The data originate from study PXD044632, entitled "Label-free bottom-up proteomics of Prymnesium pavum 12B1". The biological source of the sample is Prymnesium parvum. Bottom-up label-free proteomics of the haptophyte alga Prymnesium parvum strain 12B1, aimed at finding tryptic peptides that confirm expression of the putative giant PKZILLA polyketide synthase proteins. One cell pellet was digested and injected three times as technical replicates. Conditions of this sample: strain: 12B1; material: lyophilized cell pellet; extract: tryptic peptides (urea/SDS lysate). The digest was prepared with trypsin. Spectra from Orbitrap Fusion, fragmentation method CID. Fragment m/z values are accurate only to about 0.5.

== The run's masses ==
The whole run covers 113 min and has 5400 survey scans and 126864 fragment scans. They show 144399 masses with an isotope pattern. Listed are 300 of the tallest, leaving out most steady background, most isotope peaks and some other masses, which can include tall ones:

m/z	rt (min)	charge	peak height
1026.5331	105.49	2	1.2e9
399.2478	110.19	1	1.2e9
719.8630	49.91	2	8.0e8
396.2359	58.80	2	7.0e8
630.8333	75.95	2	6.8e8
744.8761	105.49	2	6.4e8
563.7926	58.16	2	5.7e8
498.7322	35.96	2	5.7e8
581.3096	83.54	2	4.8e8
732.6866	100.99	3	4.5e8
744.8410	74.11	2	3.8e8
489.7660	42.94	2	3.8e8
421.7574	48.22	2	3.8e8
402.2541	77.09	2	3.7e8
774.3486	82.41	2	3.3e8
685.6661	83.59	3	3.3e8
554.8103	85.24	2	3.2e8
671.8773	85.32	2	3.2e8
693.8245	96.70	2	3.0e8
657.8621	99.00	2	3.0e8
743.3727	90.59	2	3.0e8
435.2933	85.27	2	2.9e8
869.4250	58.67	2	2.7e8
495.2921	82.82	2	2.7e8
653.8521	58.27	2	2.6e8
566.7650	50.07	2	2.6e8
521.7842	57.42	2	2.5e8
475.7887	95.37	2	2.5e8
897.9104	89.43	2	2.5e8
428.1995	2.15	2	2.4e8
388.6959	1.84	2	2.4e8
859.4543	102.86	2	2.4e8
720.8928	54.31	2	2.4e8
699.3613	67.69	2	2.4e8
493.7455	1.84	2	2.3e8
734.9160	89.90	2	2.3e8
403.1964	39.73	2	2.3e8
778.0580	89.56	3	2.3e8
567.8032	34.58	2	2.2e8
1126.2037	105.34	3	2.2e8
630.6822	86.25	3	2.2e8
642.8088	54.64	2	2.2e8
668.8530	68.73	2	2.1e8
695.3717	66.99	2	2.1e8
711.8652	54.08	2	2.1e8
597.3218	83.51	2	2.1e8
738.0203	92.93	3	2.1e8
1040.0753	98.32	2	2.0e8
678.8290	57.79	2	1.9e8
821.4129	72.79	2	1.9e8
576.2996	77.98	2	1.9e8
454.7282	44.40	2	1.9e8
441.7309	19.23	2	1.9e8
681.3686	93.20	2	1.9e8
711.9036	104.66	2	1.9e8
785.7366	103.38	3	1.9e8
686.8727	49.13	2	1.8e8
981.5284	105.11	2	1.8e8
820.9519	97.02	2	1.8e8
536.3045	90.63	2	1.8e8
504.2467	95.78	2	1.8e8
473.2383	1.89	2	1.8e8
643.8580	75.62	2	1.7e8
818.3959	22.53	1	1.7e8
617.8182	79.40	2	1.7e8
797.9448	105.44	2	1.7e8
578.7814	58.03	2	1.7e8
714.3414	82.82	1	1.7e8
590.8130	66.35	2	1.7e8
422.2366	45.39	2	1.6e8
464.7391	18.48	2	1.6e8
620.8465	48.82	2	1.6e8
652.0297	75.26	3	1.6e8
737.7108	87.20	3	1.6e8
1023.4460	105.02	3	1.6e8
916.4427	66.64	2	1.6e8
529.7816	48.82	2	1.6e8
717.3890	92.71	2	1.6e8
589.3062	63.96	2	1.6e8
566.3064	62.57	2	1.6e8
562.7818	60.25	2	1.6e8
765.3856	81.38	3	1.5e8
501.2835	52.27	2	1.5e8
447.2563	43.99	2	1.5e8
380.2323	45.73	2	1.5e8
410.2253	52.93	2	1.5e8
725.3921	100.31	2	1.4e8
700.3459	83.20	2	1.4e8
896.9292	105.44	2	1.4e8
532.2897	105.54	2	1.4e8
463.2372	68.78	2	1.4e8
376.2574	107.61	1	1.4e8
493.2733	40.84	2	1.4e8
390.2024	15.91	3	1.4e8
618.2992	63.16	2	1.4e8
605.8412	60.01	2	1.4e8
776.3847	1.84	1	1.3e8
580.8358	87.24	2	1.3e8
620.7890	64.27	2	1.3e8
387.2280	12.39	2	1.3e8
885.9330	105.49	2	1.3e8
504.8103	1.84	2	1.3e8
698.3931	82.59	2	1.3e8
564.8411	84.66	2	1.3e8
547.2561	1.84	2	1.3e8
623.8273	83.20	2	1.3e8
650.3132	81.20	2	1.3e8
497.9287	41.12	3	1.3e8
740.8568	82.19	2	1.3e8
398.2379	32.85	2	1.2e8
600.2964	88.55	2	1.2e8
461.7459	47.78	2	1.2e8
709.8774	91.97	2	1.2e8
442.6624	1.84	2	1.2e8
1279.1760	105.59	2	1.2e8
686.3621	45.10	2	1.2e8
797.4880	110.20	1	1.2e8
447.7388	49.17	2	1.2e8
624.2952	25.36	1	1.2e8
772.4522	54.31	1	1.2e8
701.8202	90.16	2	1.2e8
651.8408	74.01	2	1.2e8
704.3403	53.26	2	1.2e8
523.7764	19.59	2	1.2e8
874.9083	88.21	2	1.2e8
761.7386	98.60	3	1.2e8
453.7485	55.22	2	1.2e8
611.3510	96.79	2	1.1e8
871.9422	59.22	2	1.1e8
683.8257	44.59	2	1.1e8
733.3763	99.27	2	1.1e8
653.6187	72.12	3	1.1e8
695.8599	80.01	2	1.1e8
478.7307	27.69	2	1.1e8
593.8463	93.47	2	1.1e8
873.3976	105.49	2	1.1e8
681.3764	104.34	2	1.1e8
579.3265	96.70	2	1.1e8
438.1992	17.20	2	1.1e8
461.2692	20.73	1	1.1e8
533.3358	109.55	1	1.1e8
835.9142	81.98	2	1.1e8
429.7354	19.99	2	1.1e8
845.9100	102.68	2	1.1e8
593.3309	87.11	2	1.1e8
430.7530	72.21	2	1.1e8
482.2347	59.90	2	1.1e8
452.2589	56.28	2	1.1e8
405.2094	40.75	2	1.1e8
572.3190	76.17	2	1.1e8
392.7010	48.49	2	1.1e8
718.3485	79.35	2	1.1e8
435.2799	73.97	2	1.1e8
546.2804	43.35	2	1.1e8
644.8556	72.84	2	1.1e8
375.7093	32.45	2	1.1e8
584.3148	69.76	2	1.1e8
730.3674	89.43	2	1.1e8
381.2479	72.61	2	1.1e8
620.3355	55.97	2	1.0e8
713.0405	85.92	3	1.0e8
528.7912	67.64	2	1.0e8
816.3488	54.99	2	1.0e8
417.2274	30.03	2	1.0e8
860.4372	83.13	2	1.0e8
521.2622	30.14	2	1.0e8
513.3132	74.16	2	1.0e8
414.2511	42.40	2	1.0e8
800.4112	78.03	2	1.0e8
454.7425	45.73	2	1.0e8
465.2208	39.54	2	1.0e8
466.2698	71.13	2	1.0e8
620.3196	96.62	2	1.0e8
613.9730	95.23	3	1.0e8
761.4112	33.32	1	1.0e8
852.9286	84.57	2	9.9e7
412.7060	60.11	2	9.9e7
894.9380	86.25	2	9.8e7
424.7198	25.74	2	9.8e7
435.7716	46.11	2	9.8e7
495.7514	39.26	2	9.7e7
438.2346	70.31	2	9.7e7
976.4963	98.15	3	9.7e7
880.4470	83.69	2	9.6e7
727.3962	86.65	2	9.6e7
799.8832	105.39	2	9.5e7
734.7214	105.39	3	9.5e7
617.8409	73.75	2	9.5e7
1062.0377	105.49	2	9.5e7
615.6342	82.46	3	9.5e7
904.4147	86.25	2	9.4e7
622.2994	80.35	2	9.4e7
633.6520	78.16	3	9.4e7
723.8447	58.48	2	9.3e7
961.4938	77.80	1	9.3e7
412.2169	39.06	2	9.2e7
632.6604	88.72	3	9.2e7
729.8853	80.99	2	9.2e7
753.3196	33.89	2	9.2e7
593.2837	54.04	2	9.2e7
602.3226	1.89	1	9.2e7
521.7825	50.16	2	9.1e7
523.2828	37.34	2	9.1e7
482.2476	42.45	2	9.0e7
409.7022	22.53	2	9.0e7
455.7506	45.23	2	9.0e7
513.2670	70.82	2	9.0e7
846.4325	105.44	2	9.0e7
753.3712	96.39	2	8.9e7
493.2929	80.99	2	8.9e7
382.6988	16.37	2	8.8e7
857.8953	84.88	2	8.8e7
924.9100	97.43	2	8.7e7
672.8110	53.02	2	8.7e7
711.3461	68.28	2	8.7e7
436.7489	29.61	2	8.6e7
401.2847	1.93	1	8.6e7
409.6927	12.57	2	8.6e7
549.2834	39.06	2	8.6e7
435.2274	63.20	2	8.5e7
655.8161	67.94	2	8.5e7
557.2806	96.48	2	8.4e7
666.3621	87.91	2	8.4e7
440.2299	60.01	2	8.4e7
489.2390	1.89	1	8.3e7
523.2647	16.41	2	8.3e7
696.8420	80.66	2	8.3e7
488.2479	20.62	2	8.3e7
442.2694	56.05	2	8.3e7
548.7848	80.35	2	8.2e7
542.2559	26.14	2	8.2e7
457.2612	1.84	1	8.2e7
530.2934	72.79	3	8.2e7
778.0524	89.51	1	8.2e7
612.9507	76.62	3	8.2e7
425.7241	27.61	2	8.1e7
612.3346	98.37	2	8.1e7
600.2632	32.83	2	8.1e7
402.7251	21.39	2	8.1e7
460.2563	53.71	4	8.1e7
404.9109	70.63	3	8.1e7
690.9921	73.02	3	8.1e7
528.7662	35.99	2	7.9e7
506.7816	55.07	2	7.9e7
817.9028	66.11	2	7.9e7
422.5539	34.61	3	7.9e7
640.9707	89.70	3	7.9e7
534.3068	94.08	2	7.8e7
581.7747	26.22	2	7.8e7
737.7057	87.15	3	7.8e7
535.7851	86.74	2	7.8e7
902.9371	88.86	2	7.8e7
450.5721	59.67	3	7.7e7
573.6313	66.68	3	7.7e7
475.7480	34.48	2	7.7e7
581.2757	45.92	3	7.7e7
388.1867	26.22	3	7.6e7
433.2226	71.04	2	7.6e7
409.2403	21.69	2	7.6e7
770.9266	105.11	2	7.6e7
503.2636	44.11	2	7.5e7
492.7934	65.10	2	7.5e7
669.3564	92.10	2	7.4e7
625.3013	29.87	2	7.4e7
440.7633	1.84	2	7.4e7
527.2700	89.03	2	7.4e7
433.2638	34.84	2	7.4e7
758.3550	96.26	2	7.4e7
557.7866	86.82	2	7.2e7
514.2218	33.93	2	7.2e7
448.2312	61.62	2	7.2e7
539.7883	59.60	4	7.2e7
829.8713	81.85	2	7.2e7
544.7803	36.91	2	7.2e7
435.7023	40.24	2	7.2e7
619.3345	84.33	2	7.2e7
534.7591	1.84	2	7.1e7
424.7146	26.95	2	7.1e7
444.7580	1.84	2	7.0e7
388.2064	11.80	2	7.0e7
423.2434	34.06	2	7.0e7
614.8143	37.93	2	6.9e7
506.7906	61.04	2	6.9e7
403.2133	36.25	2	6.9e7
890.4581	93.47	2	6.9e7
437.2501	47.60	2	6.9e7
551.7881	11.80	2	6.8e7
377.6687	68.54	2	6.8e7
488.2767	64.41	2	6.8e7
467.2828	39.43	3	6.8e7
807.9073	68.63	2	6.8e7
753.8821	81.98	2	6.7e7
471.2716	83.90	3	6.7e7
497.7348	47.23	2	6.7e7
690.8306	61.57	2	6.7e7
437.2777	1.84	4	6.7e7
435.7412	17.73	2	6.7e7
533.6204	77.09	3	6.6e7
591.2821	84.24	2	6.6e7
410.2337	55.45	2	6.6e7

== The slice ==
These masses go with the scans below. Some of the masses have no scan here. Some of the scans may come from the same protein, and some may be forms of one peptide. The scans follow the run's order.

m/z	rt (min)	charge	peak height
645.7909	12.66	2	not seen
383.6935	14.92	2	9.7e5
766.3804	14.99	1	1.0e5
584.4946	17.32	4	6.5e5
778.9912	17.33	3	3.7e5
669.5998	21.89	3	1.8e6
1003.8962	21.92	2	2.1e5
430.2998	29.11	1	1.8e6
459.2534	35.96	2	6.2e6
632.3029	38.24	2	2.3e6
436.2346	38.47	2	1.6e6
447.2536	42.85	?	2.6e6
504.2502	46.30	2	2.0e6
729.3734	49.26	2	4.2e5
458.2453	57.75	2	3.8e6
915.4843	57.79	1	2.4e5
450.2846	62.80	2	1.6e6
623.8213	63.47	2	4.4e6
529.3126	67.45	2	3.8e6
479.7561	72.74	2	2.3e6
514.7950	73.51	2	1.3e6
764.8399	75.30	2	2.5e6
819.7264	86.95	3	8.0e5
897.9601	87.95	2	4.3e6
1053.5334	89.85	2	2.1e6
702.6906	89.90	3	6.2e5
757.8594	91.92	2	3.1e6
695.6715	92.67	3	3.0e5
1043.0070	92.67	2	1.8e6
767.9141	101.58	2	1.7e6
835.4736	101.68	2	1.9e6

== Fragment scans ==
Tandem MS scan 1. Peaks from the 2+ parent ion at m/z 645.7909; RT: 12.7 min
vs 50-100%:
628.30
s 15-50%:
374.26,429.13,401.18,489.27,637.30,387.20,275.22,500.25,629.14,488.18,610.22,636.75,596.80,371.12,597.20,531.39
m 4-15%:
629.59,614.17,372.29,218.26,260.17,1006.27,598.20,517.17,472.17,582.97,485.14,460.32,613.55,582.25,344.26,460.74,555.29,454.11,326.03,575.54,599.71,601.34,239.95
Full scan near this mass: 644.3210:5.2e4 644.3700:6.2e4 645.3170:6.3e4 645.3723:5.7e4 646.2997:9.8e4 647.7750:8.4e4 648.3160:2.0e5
Putative IDs:
- AAAAAEQEDDATK, 0.90
Assigned peaks:
  1006.27 y9
  610.22 y12^2
  485.14 b6
  601.34 y12-18^2
  636.75 precursor-18^2

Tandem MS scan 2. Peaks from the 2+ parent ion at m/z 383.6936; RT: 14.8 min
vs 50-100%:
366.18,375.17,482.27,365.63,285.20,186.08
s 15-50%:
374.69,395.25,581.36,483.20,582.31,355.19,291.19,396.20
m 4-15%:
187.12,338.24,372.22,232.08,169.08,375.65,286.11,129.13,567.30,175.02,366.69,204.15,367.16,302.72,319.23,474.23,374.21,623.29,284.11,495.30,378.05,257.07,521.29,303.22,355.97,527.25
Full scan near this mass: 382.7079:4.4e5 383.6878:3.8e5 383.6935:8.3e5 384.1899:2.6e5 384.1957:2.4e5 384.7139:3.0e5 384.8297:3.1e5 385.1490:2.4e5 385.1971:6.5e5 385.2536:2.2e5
Putative IDs:
- ANVSYGR, 0.99
Assigned peaks:
  175.02 y1
  232.08 y2
  395.25 y3
  482.27 y4
  581.36 y5
  291.19 y5^2
  186.08 b2
  285.20 b3
  372.22 b4
  169.08 b2-17
  355.19 b4-17
  374.69 precursor-18^2
  483.20 y4 isotope

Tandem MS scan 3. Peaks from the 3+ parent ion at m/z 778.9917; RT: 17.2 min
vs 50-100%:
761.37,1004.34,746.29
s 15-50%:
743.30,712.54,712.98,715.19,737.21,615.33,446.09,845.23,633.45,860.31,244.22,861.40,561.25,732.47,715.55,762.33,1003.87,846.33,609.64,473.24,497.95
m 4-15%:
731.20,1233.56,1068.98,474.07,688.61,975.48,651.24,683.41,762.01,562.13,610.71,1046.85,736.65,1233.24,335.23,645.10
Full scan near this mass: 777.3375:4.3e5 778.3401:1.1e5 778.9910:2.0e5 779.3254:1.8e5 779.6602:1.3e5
Putative IDs:
- AEKGNDDDEKDEEEEETQPK, 0.99
Assigned peaks:
  244.22 y2
  473.24 y4
  731.20 y6
  860.31 y7
  1233.56 y10
  746.29 y12^2
  975.48 y16^2
  1004.34 y17^2
  712.54 y18^3
  615.33 b6
  845.23 b8
  609.64 b11^2
  1046.85 b18^2

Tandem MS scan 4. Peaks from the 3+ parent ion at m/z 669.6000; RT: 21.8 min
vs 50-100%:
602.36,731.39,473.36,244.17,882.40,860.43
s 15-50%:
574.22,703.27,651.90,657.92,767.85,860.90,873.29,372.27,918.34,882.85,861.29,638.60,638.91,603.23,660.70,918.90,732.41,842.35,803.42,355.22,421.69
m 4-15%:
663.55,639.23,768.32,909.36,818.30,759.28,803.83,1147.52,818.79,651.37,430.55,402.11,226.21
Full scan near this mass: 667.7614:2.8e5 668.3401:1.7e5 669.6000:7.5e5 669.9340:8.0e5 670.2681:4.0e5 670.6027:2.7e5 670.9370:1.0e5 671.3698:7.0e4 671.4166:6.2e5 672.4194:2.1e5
Relative to scan 3, the neutral mass is about 328.18 Da lighter. Recurring here: that scan's y2, y4, y6 and y7. Moved by the same mass, divided by the ion's charge: that scan's b18^2 to 882.40 (b15^2 here).
Putative IDs:
- GNDDDEKDEEEEETQPK, 0.99
Assigned peaks:
  244.17 y2
  372.27 y3
  473.36 y4
  602.36 y5
  731.39 y6
  860.43 y7
  803.42 y13^2
  860.90 y14^2
  918.34 y15^2
  402.11 b4
  1147.52 b10
  574.22 b10^2
  638.60 b11^2
  703.27 b12^2
  767.85 b13^2
  818.30 b14^2
  882.40 b15^2
  226.21 y2-18
  355.22 y3-17
  842.35 y7-18
  909.36 y15-18^2
  873.29 b15-18^2
  603.23 y5 isotope
  732.41 y6 isotope

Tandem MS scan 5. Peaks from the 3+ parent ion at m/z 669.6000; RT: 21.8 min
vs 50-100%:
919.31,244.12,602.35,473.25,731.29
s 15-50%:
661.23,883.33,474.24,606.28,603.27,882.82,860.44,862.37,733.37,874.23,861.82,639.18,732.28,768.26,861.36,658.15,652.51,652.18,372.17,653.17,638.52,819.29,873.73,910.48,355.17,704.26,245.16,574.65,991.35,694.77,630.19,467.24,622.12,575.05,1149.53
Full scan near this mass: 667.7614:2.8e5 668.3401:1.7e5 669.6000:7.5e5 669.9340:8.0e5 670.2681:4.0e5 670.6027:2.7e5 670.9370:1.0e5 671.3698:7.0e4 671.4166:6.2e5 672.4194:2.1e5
The same precursor as scan 4 and at about the same time. Recurring here: scan 4's b13^2, b15^2, y2, y3, y4, y5, y6 and y7.
Putative IDs:
- GNDDDEKDEEEEETQPK, 0.90
Assigned peaks:
  244.12 y2
  372.17 y3
  473.25 y4
  602.35 y5
  731.29 y6
  860.44 y7
  639.18 b11^2
  768.26 b13^2
  882.82 b15^2
  355.17 y3-17
  574.65 b10^2 or y14^3
  630.19 b11-17^2 or b11-18^2

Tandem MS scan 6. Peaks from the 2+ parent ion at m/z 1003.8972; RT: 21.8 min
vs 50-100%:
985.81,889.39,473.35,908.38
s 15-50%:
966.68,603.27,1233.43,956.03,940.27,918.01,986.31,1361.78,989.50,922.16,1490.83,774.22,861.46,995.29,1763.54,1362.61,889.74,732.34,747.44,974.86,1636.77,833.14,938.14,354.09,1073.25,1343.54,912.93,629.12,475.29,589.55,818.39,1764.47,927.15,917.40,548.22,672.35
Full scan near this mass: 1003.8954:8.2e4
Putative IDs:
- GNDDDEKDEEEEETQPK, 0.99
Assigned peaks:
  473.35 y4
  989.50 y8
  1233.43 y10
  1361.78 y11
  1490.83 y12
  774.22 b7
  889.39 b8
  818.39 b14^2
  1763.54 b15
  354.09 y3-18
  1343.54 y11-18
  672.35 y11-18^2
  629.12 b6-17
  995.29 precursor-18^2
  1362.61 y11 isotope
  1764.47 b15 isotope

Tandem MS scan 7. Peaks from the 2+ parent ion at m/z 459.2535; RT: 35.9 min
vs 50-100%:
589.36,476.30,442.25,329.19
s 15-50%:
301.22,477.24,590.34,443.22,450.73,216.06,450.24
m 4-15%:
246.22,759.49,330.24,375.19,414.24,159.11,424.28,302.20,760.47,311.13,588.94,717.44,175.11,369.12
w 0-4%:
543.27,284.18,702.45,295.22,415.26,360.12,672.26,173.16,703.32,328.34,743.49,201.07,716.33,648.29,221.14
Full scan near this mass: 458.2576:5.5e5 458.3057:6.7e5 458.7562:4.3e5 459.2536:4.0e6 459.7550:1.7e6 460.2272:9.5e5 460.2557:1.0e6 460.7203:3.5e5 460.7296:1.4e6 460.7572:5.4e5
Putative IDs:
- TGGLITEAR, 0.99
Assigned peaks:
  175.11 y1
  246.22 y2
  375.19 y3
  476.30 y4
  589.36 y5
  295.22 y5^2
  702.45 y6
  759.49 y7
  159.11 b2
  216.06 b3
  329.19 b4
  442.25 b5
  543.27 b6
  672.26 b7
  743.49 b8
  311.13 b4-18
  424.28 b5-18
  414.24 a5
  450.24 precursor-18^2
  443.22 b5 isotope
  477.24 y4 isotope
  590.34 y5 isotope
  760.47 y7 isotope

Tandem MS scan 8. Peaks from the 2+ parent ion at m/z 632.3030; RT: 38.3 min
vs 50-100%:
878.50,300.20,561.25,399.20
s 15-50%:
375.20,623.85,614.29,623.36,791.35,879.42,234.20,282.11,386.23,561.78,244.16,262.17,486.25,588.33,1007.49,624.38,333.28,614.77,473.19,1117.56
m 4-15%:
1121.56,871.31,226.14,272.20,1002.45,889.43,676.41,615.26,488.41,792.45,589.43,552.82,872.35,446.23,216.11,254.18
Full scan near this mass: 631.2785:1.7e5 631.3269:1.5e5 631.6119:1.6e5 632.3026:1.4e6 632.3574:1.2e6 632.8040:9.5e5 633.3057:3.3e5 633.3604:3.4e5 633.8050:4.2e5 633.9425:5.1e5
Putative IDs:
- AANESDSTILDK, 0.99
Assigned peaks:
  262.17 y2
  375.20 y3
  488.41 y4
  676.41 y6
  791.35 y7
  878.50 y8
  1007.49 y9
  1121.56 y10
  561.25 y10^2
  386.23 b4
  473.19 b5
  588.33 b6
  889.43 b9
  1002.45 b10
  1117.56 b11
  244.16 y2-18
  871.31 b9-18
  623.36 precursor-18^2
  792.45 y7 isotope
  879.42 y8 isotope

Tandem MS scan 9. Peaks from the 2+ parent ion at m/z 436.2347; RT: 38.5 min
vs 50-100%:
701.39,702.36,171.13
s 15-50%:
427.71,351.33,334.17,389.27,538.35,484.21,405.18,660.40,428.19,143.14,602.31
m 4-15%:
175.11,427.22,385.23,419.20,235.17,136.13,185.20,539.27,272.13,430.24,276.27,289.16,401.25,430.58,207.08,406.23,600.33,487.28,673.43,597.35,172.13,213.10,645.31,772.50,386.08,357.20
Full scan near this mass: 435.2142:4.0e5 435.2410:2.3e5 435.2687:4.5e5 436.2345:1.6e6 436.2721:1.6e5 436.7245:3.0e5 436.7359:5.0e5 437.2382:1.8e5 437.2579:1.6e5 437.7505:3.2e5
Putative IDs:
- VAYVYTR, 0.75
Assigned peaks:
  175.11 y1
  276.27 y2
  538.35 y4
  701.39 y5
  351.33 y5^2
  772.50 y6
  171.13 b2
  334.17 b3
  143.14 a2
  427.71 precursor-18^2
  136.13 Imm-Y
  539.27 y4 isotope
  702.36 y5 isotope

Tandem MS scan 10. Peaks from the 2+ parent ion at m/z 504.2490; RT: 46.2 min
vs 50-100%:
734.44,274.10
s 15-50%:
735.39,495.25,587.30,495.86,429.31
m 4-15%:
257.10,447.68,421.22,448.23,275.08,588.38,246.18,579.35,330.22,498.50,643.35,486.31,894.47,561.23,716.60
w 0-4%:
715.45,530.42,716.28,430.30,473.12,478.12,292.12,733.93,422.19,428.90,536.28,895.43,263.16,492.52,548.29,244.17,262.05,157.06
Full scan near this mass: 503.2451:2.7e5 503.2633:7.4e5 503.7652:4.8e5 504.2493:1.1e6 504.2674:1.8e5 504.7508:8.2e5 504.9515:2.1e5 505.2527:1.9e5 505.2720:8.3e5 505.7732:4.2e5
Putative IDs:
- IC(cam)FGTPGQK, 0.99
Assigned peaks:
  429.31 y4
  530.42 y5
  587.30 y6
  734.44 y7
  894.47 y8
  447.68 y8^2
  274.10 b2
  421.22 b3
  478.12 b4
  579.35 b5
  561.23 b5-18
  715.45 b7-18
  246.18 a2
  495.25 precursor-18^2
  422.19 b3 isotope
  430.30 y4 isotope
  588.38 y6 isotope
  735.39 y7 isotope
  895.43 y8 isotope

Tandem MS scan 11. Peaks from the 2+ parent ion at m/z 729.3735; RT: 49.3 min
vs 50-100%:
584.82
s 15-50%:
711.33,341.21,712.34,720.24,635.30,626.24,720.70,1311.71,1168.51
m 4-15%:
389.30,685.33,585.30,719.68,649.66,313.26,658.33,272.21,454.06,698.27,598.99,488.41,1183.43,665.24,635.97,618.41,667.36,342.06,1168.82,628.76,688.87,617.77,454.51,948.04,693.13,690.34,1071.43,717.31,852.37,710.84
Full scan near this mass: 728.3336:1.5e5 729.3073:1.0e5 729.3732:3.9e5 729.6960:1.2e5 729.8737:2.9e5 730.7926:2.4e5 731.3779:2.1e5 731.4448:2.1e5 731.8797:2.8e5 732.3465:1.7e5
Putative IDs:
- STTPPLDQETIQK, 0.99
Assigned peaks:
  618.41 y5
  1071.43 y9
  1168.51 y10
  584.82 y10^2
  635.30 y11^2
  1183.43 b11
  1311.71 b12
  626.24 y11-18^2
  272.21 b3-18
  720.24 precursor-18^2

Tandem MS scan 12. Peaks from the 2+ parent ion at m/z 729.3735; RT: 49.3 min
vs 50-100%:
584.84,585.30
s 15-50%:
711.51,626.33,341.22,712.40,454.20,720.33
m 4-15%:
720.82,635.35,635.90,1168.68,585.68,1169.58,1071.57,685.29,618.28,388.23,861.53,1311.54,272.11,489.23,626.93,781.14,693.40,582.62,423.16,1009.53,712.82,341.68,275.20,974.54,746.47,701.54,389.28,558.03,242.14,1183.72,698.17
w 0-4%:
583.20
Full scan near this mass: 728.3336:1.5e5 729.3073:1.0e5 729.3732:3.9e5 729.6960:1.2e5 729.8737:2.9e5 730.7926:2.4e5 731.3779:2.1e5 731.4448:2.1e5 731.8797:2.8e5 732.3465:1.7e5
Same precursor as scan 11 and at about the same time. Shared peaks include that scan's b11, b12, y5, y9, y10, y10^2 and y11^2.
Putative IDs:
- STTPPLDQETIQK, 0.99
Assigned peaks:
  275.20 y2
  388.23 y3
  489.23 y4
  618.28 y5
  746.47 y6
  861.53 y7
  974.54 y8
  1071.57 y9
  1168.68 y10
  584.84 y10^2
  635.35 y11^2
  1183.72 b11
  1311.54 b12
  626.33 y11-18^2
  272.11 b3-18
  720.33 precursor-18^2
  1169.58 y10 isotope

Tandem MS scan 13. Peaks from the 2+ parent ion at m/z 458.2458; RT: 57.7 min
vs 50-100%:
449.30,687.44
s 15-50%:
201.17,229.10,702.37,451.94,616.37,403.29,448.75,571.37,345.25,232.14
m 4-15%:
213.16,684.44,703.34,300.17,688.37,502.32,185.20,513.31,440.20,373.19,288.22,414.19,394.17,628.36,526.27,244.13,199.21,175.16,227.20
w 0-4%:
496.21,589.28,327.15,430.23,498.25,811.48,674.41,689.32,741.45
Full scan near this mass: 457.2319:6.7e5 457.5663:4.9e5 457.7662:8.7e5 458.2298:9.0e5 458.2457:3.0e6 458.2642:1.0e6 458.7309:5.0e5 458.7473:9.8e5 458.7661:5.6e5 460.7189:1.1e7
Putative IDs:
- DIANVDLR, 0.99
Assigned peaks:
  175.16 y1
  288.22 y2
  403.29 y3
  502.32 y4
  616.37 y5
  687.44 y6
  229.10 b2
  300.17 b3
  414.19 b4
  513.31 b5
  628.36 b6
  741.45 b7
  496.21 b5-17
  201.17 a2
  449.30 precursor-18^2
  688.37 y6 isotope

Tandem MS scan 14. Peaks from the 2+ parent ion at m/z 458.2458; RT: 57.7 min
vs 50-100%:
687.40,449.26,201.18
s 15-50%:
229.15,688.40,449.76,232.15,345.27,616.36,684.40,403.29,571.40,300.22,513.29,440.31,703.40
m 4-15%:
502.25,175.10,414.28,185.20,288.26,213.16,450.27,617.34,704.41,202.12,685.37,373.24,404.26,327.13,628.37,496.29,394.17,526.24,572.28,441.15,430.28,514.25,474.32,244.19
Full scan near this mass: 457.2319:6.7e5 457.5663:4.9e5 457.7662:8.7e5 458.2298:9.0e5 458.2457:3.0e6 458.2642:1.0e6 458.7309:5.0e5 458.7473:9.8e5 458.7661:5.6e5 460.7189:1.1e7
The same precursor as scan 13 and at about the same time. The peaks in common include that scan's b5, b6, y1, y2, y3, y4, y5 and y6.
Putative IDs:
- DIANVDLR, 0.99
Assigned peaks:
  175.10 y1
  288.26 y2
  403.29 y3
  502.25 y4
  616.36 y5
  687.40 y6
  229.15 b2
  300.22 b3
  414.28 b4
  513.29 b5
  628.37 b6
  496.29 b5-17
  201.18 a2
  449.26 precursor-18^2
  404.26 y3 isotope
  514.25 b5 isotope
  617.34 y5 isotope
  688.40 y6 isotope

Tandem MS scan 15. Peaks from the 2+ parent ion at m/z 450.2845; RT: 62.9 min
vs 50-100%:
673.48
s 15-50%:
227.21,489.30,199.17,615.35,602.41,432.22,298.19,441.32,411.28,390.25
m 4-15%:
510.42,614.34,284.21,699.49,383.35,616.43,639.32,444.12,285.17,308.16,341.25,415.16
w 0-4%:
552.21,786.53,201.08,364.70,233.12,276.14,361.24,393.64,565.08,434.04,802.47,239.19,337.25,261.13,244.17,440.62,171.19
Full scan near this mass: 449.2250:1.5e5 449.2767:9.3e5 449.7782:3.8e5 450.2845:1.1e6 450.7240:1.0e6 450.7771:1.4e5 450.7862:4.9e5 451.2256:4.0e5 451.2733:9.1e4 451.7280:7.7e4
Putative IDs:
- LLALVNTR, 0.99
Assigned peaks:
  276.14 y2
  390.25 y3
  489.30 y4
  602.41 y5
  673.48 y6
  337.25 y6^2
  786.53 y7
  227.21 b2
  298.19 b3
  411.28 b4
  510.42 b5
  199.17 a2
  383.35 a4
  441.32 precursor-18^2

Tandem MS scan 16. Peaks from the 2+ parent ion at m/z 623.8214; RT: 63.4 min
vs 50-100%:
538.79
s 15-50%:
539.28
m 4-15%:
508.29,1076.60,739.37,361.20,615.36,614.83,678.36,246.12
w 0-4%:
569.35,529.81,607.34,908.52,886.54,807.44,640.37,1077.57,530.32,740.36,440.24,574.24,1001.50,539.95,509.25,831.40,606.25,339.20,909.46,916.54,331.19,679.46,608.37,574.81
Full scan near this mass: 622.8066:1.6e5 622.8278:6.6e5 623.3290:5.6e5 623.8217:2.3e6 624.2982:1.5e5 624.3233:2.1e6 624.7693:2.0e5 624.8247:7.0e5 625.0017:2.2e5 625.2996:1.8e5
Putative IDs:
- VAPATEAVFDAR, 0.99
Assigned peaks:
  246.12 y2
  361.20 y3
  508.29 y4
  607.34 y5
  678.36 y6
  807.44 y7
  908.52 y8
  1076.60 y10
  538.79 y10^2
  574.24 y11^2
  339.20 b4
  440.24 b5
  569.35 b6
  640.37 b7
  739.37 b8
  886.54 b9
  1001.50 b10
  529.81 y10-18^2
  614.83 precursor-18^2
  509.25 y4 isotope
  608.37 y5 isotope
  679.46 y6 isotope
  740.36 b8 isotope
  909.46 y8 isotope
  1077.57 y10 isotope

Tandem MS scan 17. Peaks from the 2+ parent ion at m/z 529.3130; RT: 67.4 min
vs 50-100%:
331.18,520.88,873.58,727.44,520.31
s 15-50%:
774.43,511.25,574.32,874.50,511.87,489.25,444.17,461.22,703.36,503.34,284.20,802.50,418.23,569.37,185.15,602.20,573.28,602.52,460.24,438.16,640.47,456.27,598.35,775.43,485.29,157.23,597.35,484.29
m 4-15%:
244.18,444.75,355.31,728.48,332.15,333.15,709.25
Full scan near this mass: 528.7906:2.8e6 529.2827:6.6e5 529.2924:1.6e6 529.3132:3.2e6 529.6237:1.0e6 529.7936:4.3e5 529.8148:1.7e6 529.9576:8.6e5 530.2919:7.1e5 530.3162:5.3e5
Putative IDs:
- AIASLLASSPK, 0.99
Assigned peaks:
  244.18 y2
  331.18 y3
  418.23 y4
  489.25 y5
  802.50 y8
  873.58 y9
  185.15 b2
  456.27 b5
  569.37 b6
  640.47 b7
  727.44 b8
  157.23 a2
  520.31 precursor-18^2
  728.48 b8 isotope
  874.50 y9 isotope

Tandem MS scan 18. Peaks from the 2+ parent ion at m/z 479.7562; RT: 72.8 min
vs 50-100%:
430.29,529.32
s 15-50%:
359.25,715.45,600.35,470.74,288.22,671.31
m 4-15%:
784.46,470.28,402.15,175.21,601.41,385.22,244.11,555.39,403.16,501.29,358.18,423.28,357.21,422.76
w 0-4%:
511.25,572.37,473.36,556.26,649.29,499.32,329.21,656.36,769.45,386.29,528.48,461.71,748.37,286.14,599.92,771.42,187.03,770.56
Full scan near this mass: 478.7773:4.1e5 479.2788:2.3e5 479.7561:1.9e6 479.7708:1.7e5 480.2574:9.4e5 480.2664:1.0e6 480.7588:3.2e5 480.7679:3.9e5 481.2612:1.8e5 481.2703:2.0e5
Putative IDs:
- GGEWVAALR, 0.99
Assigned peaks:
  175.21 y1
  288.22 y2
  359.25 y3
  430.29 y4
  529.32 y5
  715.45 y6
  358.18 y6^2
  422.76 y7^2
  244.11 b3
  600.35 b6
  671.31 b7
  784.46 b8
  511.25 b5-18
  402.15 a4
  501.29 a5
  572.37 a6
  470.74 precursor-18^2
  601.41 b6 isotope

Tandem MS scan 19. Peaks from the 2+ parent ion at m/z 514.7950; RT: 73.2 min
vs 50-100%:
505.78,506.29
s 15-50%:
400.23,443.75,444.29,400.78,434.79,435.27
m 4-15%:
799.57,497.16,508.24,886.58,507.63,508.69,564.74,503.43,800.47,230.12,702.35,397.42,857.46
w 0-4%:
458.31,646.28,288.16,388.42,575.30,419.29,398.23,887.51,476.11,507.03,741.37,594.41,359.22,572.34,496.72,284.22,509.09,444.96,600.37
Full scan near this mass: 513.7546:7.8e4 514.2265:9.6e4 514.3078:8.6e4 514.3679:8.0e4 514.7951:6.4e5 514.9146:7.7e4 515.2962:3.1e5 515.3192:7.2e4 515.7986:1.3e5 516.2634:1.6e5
Putative IDs:
- AASPPVAFLR, 0.99
Assigned peaks:
  288.16 y2
  435.27 y3
  702.35 y6
  799.57 y7
  400.23 y7^2
  886.58 y8
  443.75 y8^2
  230.12 b3
  594.41 b7
  741.37 b8
  434.79 y8-18^2
  505.78 precursor-18^2
  800.47 y7 isotope
  887.51 y8 isotope

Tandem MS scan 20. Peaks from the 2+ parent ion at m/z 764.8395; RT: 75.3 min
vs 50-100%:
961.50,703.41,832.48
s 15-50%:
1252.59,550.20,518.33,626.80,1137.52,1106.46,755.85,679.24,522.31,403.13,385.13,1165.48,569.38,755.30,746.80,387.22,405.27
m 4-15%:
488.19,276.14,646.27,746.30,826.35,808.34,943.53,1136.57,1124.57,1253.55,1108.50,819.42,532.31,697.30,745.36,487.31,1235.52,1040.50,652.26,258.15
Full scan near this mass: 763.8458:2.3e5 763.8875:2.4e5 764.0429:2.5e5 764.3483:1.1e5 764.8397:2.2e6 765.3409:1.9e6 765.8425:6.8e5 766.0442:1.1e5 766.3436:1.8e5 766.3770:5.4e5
Putative IDs:
- EFSGFEEGQLEEK, 0.99
Assigned peaks:
  276.14 y2
  405.27 y3
  518.33 y4
  646.27 y5
  703.41 y6
  832.48 y7
  961.50 y8
  1108.50 y9
  1165.48 y10
  1252.59 y11
  626.80 y11^2
  697.30 b6
  826.35 b7
  1124.57 b10
  258.15 y2-18
  387.22 y3-18
  943.53 y8-18
  403.13 b4-18
  550.20 b5-18
  679.24 b6-18
  808.34 b7-18
  1106.46 b10-18
  1235.52 b11-18
  755.85 precursor-18^2

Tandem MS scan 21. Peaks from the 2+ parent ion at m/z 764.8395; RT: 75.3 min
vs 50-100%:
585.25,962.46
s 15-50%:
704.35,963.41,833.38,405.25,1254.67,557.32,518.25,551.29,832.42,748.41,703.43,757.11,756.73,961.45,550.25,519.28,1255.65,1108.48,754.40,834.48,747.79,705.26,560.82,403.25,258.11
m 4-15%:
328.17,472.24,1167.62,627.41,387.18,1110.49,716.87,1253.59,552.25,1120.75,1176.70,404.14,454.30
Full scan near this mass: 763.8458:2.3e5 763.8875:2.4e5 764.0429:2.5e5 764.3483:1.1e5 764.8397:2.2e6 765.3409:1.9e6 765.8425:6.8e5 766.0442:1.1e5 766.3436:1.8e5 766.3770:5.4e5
The same precursor as scan 20 and at about the same time. Recurring here: scan 20's y3, y4, y6, y7, y8 and y9.
Putative IDs:
- EFSGFEEGQLEEK, 0.99
Assigned peaks:
  405.25 y3
  518.25 y4
  703.43 y6
  832.42 y7
  961.45 y8
  1108.48 y9
  1253.59 b11
  258.11 y2-18
  387.18 y3-18
  472.24 y8-18^2
  403.25 b4-18
  550.25 b5-18

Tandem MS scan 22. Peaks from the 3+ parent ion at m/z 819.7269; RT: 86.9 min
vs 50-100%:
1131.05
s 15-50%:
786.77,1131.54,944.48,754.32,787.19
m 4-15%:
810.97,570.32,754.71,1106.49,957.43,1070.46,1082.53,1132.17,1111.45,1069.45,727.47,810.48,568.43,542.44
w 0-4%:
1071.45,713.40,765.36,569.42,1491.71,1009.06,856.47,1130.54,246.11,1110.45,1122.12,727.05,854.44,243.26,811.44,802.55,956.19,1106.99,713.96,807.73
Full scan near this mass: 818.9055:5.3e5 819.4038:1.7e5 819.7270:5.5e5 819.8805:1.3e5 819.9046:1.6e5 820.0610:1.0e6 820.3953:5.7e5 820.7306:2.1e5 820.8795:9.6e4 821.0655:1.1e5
Putative IDs:
- VPPFEPAIDATIETDNKEEDAR, 0.90
Assigned peaks:
  246.11 y2
  1491.71 y13
  944.48 y17^2
  1009.06 y18^2
  1082.53 y19^2
  1131.05 y20^2
  754.32 y20^3
  786.77 y21^3
  570.32 b5
  1106.49 b20^2
  1122.12 y20-18^2

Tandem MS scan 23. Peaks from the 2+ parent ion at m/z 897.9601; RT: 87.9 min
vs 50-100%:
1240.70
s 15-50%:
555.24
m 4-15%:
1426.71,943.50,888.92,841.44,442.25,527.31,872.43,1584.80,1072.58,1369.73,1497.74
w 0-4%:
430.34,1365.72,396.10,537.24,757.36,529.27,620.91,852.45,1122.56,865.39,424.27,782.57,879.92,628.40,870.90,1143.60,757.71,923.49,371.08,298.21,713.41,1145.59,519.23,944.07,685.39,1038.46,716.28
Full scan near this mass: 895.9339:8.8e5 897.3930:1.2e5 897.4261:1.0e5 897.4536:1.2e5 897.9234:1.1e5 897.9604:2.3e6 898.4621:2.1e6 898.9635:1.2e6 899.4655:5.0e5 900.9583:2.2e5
Putative IDs:
- LPSAGEPAEADEVVALAR, 0.99
Assigned peaks:
  430.34 y4
  529.27 y5
  628.40 y6
  757.36 y7
  872.43 y8
  943.50 y9
  1072.58 y10
  1143.60 y11
  1240.70 y12
  620.91 y12^2
  1369.73 y13
  1426.71 y14
  1497.74 y15
  1584.80 y16
  841.44 y17^2
  298.21 b3
  555.24 b6
  852.45 b9
  923.49 b10
  1038.46 b11
  1365.72 b14
  537.24 b6-18
  527.31 a6
  888.92 precursor-18^2

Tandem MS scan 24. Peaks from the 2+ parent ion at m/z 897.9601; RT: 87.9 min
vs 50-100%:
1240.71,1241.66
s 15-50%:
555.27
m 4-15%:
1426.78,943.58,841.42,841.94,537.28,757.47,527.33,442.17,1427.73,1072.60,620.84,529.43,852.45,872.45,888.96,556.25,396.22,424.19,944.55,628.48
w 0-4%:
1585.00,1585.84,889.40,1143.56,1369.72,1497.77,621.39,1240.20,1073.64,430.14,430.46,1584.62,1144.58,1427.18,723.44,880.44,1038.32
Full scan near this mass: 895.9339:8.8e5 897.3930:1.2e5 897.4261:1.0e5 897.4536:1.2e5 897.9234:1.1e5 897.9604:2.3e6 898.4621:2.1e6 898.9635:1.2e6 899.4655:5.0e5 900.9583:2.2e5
Same precursor as scan 23 and at about the same time. The peaks in common include that scan's y10, y11, y12, y12^2, y13, y14, y15 and y17^2.
Putative IDs:
- LPSAGEPAEADEVVALAR, 0.99
Assigned peaks:
  430.46 y4
  529.43 y5
  628.48 y6
  757.47 y7
  872.45 y8
  943.58 y9
  1072.60 y10
  1143.56 y11
  1240.71 y12
  620.84 y12^2
  1369.72 y13
  1426.78 y14
  1497.77 y15
  841.42 y17^2
  555.27 b6
  723.44 b8
  852.45 b9
  537.28 b6-18
  527.33 a6
  888.96 precursor-18^2
  556.25 b6 isotope
  944.55 y9 isotope
  1073.64 y10 isotope
  1144.58 y11 isotope
  1241.66 y12 isotope

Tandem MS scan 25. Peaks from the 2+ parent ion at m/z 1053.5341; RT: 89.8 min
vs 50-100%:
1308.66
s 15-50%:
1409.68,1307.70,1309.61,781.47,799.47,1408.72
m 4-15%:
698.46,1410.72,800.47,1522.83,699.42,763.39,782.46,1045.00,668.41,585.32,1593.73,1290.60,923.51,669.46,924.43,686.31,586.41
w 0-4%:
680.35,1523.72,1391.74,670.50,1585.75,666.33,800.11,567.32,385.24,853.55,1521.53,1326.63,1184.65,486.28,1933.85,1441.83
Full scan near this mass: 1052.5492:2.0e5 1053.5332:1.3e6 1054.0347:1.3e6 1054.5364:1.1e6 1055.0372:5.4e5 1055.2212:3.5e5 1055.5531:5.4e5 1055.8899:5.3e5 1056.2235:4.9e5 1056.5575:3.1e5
Putative IDs:
- TAIVEAITPEGTAADGSALYR, 0.90
Assigned peaks:
  666.33 y6
  923.51 y9
  1307.70 y13
  1408.72 y14
  385.24 b4
  585.32 b6
  698.46 b7
  799.47 b8
  763.39 y7-18
  1290.60 y13-17
  1391.74 y14-17
  567.32 b6-18
  680.35 b7-18
  486.28 a5
  781.47 y7 or b8-18

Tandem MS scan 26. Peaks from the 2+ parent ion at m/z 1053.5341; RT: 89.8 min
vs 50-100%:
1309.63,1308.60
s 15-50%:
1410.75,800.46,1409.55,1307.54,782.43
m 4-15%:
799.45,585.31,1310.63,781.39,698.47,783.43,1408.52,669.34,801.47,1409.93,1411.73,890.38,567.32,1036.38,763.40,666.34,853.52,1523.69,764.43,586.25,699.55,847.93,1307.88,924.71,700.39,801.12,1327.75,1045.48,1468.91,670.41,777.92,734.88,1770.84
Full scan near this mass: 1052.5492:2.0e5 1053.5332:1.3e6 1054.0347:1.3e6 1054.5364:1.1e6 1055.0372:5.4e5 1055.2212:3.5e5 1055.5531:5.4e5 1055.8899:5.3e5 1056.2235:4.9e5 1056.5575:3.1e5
The same precursor as scan 25 and at about the same time. The peaks in common include scan 25's b6, b7, b8, y6, y13 and y14.
Putative IDs:
- TAIVEAITPEGTAADGSALYR, 0.90
Assigned peaks:
  666.34 y6
  781.39 y7
  1307.54 y13
  1408.52 y14
  585.31 b6
  698.47 b7
  799.45 b8
  763.40 y7-18
  567.32 b6-18
  782.43 b8-17
  586.25 b6 isotope
  699.55 b7 isotope
  783.43 b8-17 isotope

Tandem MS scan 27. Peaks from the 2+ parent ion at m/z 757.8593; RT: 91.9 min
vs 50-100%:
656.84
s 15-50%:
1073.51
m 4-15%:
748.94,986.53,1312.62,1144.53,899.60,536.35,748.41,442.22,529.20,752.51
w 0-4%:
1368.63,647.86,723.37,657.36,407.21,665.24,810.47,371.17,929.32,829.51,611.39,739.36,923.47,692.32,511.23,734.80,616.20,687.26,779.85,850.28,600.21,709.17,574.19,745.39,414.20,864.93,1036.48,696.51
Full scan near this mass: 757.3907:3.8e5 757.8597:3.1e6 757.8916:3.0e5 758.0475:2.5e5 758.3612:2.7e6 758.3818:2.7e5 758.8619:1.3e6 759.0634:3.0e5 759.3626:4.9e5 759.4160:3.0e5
Putative IDs:
- MAPAASSFSEEFLK, 0.99
Assigned peaks:
  407.21 y3
  536.35 y4
  665.24 y5
  752.51 y6
  899.60 y7
  986.53 y8
  1073.51 y9
  1144.53 y10
  1312.62 y12
  656.84 y12^2
  692.32 y13^2
  371.17 b4
  442.22 b5
  529.20 b6
  1368.63 b13
  647.86 y12-18^2
  511.23 b6-18
  748.94 precursor-18^2

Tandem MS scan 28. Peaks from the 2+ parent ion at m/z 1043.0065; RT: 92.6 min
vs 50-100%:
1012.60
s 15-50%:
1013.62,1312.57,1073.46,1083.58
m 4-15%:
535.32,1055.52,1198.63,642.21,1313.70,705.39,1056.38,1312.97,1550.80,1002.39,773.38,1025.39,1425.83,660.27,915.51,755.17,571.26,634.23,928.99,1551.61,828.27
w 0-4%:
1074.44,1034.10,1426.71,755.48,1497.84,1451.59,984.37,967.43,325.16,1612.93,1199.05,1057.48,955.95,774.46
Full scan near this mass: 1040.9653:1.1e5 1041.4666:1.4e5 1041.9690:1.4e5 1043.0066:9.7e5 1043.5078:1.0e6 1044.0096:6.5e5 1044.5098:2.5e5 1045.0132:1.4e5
Putative IDs:
- EVGGMDALNDAPPLAVSDVSK, 0.99
Assigned peaks:
  535.32 y5
  634.23 y6
  705.39 y7
  915.51 y9
  1012.60 y10
  1083.58 y11
  1198.63 y12
  1312.57 y13
  1425.83 y14
  928.99 y19^2
  660.27 b7
  773.38 b8
  1002.39 b10
  1073.46 b11
  1451.59 b15
  1550.80 b16
  325.16 b4-18
  571.26 b6-18
  642.21 b7-18
  755.48 b8-18
  984.37 b10-18
  1055.52 b11-18
  1034.10 precursor-18^2
  774.46 b8 isotope
  1013.62 y10 isotope
  1056.38 b11-18 isotope
  1074.44 b11 isotope
  1426.71 y14 isotope
  1551.61 b16 isotope

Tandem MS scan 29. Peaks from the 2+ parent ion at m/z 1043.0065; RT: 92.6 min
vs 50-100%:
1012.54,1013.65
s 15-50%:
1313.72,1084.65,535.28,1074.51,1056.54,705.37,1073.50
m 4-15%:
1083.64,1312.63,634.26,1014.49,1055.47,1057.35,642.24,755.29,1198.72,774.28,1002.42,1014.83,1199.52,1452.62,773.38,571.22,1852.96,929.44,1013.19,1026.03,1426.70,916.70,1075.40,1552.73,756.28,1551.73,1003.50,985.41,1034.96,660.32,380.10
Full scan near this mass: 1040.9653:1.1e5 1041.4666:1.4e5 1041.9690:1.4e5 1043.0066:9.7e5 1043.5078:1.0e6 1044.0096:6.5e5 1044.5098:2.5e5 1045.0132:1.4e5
Same precursor as scan 28 and at about the same time. The peaks in common include that scan's y5, y6, y7, y10, y11, y12, y13 and y19^2.
Putative IDs:
- EVGGMDALNDAPPLAVSDVSK, 0.90
Assigned peaks:
  535.28 y5
  634.26 y6
  705.37 y7
  1012.54 y10
  1083.64 y11
  1198.72 y12
  1312.63 y13
  929.44 y19^2
  660.32 b7
  773.38 b8
  1002.42 b10
  1073.50 b11
  571.22 b6-18
  642.24 b7-18
  755.29 b8-18
  985.41 b10-17
  1055.47 b11-18
  1056.54 b11-17
  1003.50 b10 isotope
  1057.35 b11-17 isotope
  1199.52 y12 isotope

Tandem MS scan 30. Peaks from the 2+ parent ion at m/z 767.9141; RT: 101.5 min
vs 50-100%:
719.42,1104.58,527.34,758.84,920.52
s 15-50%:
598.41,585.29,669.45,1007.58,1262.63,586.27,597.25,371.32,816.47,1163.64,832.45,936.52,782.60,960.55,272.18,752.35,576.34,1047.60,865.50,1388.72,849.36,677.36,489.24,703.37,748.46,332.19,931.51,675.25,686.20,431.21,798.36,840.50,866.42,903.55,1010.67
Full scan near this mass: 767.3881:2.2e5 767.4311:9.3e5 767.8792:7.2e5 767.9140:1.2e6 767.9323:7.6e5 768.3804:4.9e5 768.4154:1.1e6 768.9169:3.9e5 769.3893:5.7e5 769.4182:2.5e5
Putative IDs:
- AFLVGSGALGC(cam)ELIK, 0.99
Assigned peaks:
  719.42 y6
  832.45 y7
  903.55 y8
  960.55 y9
  1047.60 y10
  1104.58 y11
  332.19 b3
  431.21 b4
  703.37 b8
  816.47 b9
  1388.72 b14
  798.36 b9-18
  758.84 precursor-18^2

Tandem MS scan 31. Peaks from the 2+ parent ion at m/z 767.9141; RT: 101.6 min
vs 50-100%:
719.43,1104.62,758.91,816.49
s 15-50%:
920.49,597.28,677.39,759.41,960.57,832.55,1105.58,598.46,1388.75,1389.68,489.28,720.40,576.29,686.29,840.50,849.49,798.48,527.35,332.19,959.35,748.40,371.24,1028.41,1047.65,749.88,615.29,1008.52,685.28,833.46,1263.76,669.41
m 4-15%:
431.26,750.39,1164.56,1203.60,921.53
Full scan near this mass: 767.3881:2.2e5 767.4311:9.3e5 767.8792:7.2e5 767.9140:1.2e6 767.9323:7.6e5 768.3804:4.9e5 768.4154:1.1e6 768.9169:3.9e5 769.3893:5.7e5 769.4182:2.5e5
Same precursor as scan 30 and at about the same time. The peaks in common include scan 30's b4, b9, b14, y6, y7, y9, y10 and y11.
Putative IDs:
- AFLVGSGALGC(cam)ELIK, 0.99
Assigned peaks:
  719.43 y6
  832.55 y7
  960.57 y9
  1047.65 y10
  1104.62 y11
  1203.60 y12
  332.19 b3
  431.26 b4
  816.49 b9
  1388.75 b14
  798.48 b9-18
  758.91 precursor-18^2
  720.40 y6 isotope
  833.46 y7 isotope
  1105.58 y11 isotope
  1389.68 b14 isotope

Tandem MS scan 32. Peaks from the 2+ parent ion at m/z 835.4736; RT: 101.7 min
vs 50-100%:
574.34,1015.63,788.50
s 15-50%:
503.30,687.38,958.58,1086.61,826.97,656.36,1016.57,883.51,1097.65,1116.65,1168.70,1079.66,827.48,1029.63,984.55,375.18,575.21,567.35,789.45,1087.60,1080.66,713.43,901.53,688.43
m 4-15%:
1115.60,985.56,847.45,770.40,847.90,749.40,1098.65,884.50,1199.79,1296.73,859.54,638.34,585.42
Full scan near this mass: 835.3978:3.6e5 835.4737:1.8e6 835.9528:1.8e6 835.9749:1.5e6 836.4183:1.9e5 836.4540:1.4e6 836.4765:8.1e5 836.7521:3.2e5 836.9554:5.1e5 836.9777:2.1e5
Putative IDs:
- AASVLISGLNGLGAEVAK, 0.60
Assigned peaks:
  574.34 y6
  687.38 y7
  1115.60 y12
  1079.66 b12-17
  575.21 y6 isotope
  688.43 y7 isotope
  1080.66 b12-17 isotope

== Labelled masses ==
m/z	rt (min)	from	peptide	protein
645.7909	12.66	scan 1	AAAAAEQEDDATK	E1 ubiquitin-activating enzyme (A0AB34IWQ4)
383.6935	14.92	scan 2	ANVSYGR	E1 ubiquitin-activating enzyme (A0AB34IWQ4)
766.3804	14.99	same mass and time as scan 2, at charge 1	ANVSYGR	E1 ubiquitin-activating enzyme (A0AB34IWQ4)
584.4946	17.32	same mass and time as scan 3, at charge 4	AEKGNDDDEKDEEEEETQPK	HMG box domain-containing protein (A0AB34INW2)
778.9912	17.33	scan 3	AEKGNDDDEKDEEEEETQPK	HMG box domain-containing protein (A0AB34INW2)
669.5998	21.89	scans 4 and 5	GNDDDEKDEEEEETQPK	HMG box domain-containing protein (A0AB34INW2)
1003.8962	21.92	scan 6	GNDDDEKDEEEEETQPK	HMG box domain-containing protein (A0AB34INW2)
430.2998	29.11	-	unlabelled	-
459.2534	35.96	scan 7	TGGLITEAR	E1 ubiquitin-activating enzyme (A0AB34IWQ4)
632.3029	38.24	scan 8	AANESDSTILDK	E1 ubiquitin-activating enzyme (A0AB34IWQ4)
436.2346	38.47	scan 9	VAYVYTR (uncertain)	Bestrophin homolog (A0AB34K5T8), if the peptide is right
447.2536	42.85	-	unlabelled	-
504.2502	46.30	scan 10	IC(cam)FGTPGQK	HMG box domain-containing protein (A0AB34INW2)
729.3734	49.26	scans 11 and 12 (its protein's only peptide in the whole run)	STTPPLDQETIQK	Aftiphilin clathrin-binding box domain-containing protein (A0AB34K820) (rests on one peptide)
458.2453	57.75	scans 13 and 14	DIANVDLR	HMG box domain-containing protein (A0AB34INW2)
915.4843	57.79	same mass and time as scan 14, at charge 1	DIANVDLR	HMG box domain-containing protein (A0AB34INW2)
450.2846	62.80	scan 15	LLALVNTR	Bestrophin homolog (A0AB34K5T8)
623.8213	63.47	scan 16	VAPATEAVFDAR	E1 ubiquitin-activating enzyme (A0AB34IWQ4)
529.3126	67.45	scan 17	AIASLLASSPK	E1 ubiquitin-activating enzyme (A0AB34IWQ4)
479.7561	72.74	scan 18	GGEWVAALR	E1 ubiquitin-activating enzyme (A0AB34IWQ4)
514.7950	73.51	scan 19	AASPPVAFLR	E1 ubiquitin-activating enzyme (A0AB34IWQ4)
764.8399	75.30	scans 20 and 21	EFSGFEEGQLEEK	HMG box domain-containing protein (A0AB34INW2)
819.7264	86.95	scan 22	VPPFEPAIDATIETDNKEEDAR	E1 ubiquitin-activating enzyme (A0AB34IWQ4)
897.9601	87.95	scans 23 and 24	LPSAGEPAEADEVVALAR	E1 ubiquitin-activating enzyme (A0AB34IWQ4)
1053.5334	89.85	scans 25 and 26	TAIVEAITPEGTAADGSALYR	E1 ubiquitin-activating enzyme (A0AB34IWQ4)
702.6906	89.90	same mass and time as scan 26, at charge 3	TAIVEAITPEGTAADGSALYR	E1 ubiquitin-activating enzyme (A0AB34IWQ4)
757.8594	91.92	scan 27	MAPAASSFSEEFLK	E1 ubiquitin-activating enzyme (A0AB34IWQ4)
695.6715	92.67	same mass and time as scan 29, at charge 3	EVGGMDALNDAPPLAVSDVSK	E1 ubiquitin-activating enzyme (A0AB34IWQ4)
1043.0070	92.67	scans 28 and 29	EVGGMDALNDAPPLAVSDVSK	E1 ubiquitin-activating enzyme (A0AB34IWQ4)
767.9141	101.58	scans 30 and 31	AFLVGSGALGC(cam)ELIK	E1 ubiquitin-activating enzyme (A0AB34IWQ4)
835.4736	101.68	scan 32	AASVLISGLNGLGAEVAK (uncertain)	E1 ubiquitin-activating enzyme (A0AB34IWQ4), if the peptide is right

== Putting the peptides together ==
- Scans 1, 2, 7, 8, 16, 17, 18, 19, 22, 23, 24, 25, 26, 27, 28, 29, 30 and 31: 14 peptides of E1 ubiquitin-activating enzyme (AB1Y20_007179, A0AB34IWQ4). These scans cover residues 138-147, 177-197, 218-238, 260-268, 296-309, 316-322, 343-360, 470-484, 550-561, 668-688, 801-811, 814-835 and 838-850 of its 1103 residues. Scan 32 may belong here too.
- Scans 3, 4, 5, 6, 10, 13, 14, 20 and 21: 5 peptides of HMG box domain-containing protein (AB1Y20_011302, A0AB34INW2). These scans cover residues 53-60, 77-85, 94-106 and 355-374 of its 380 residues.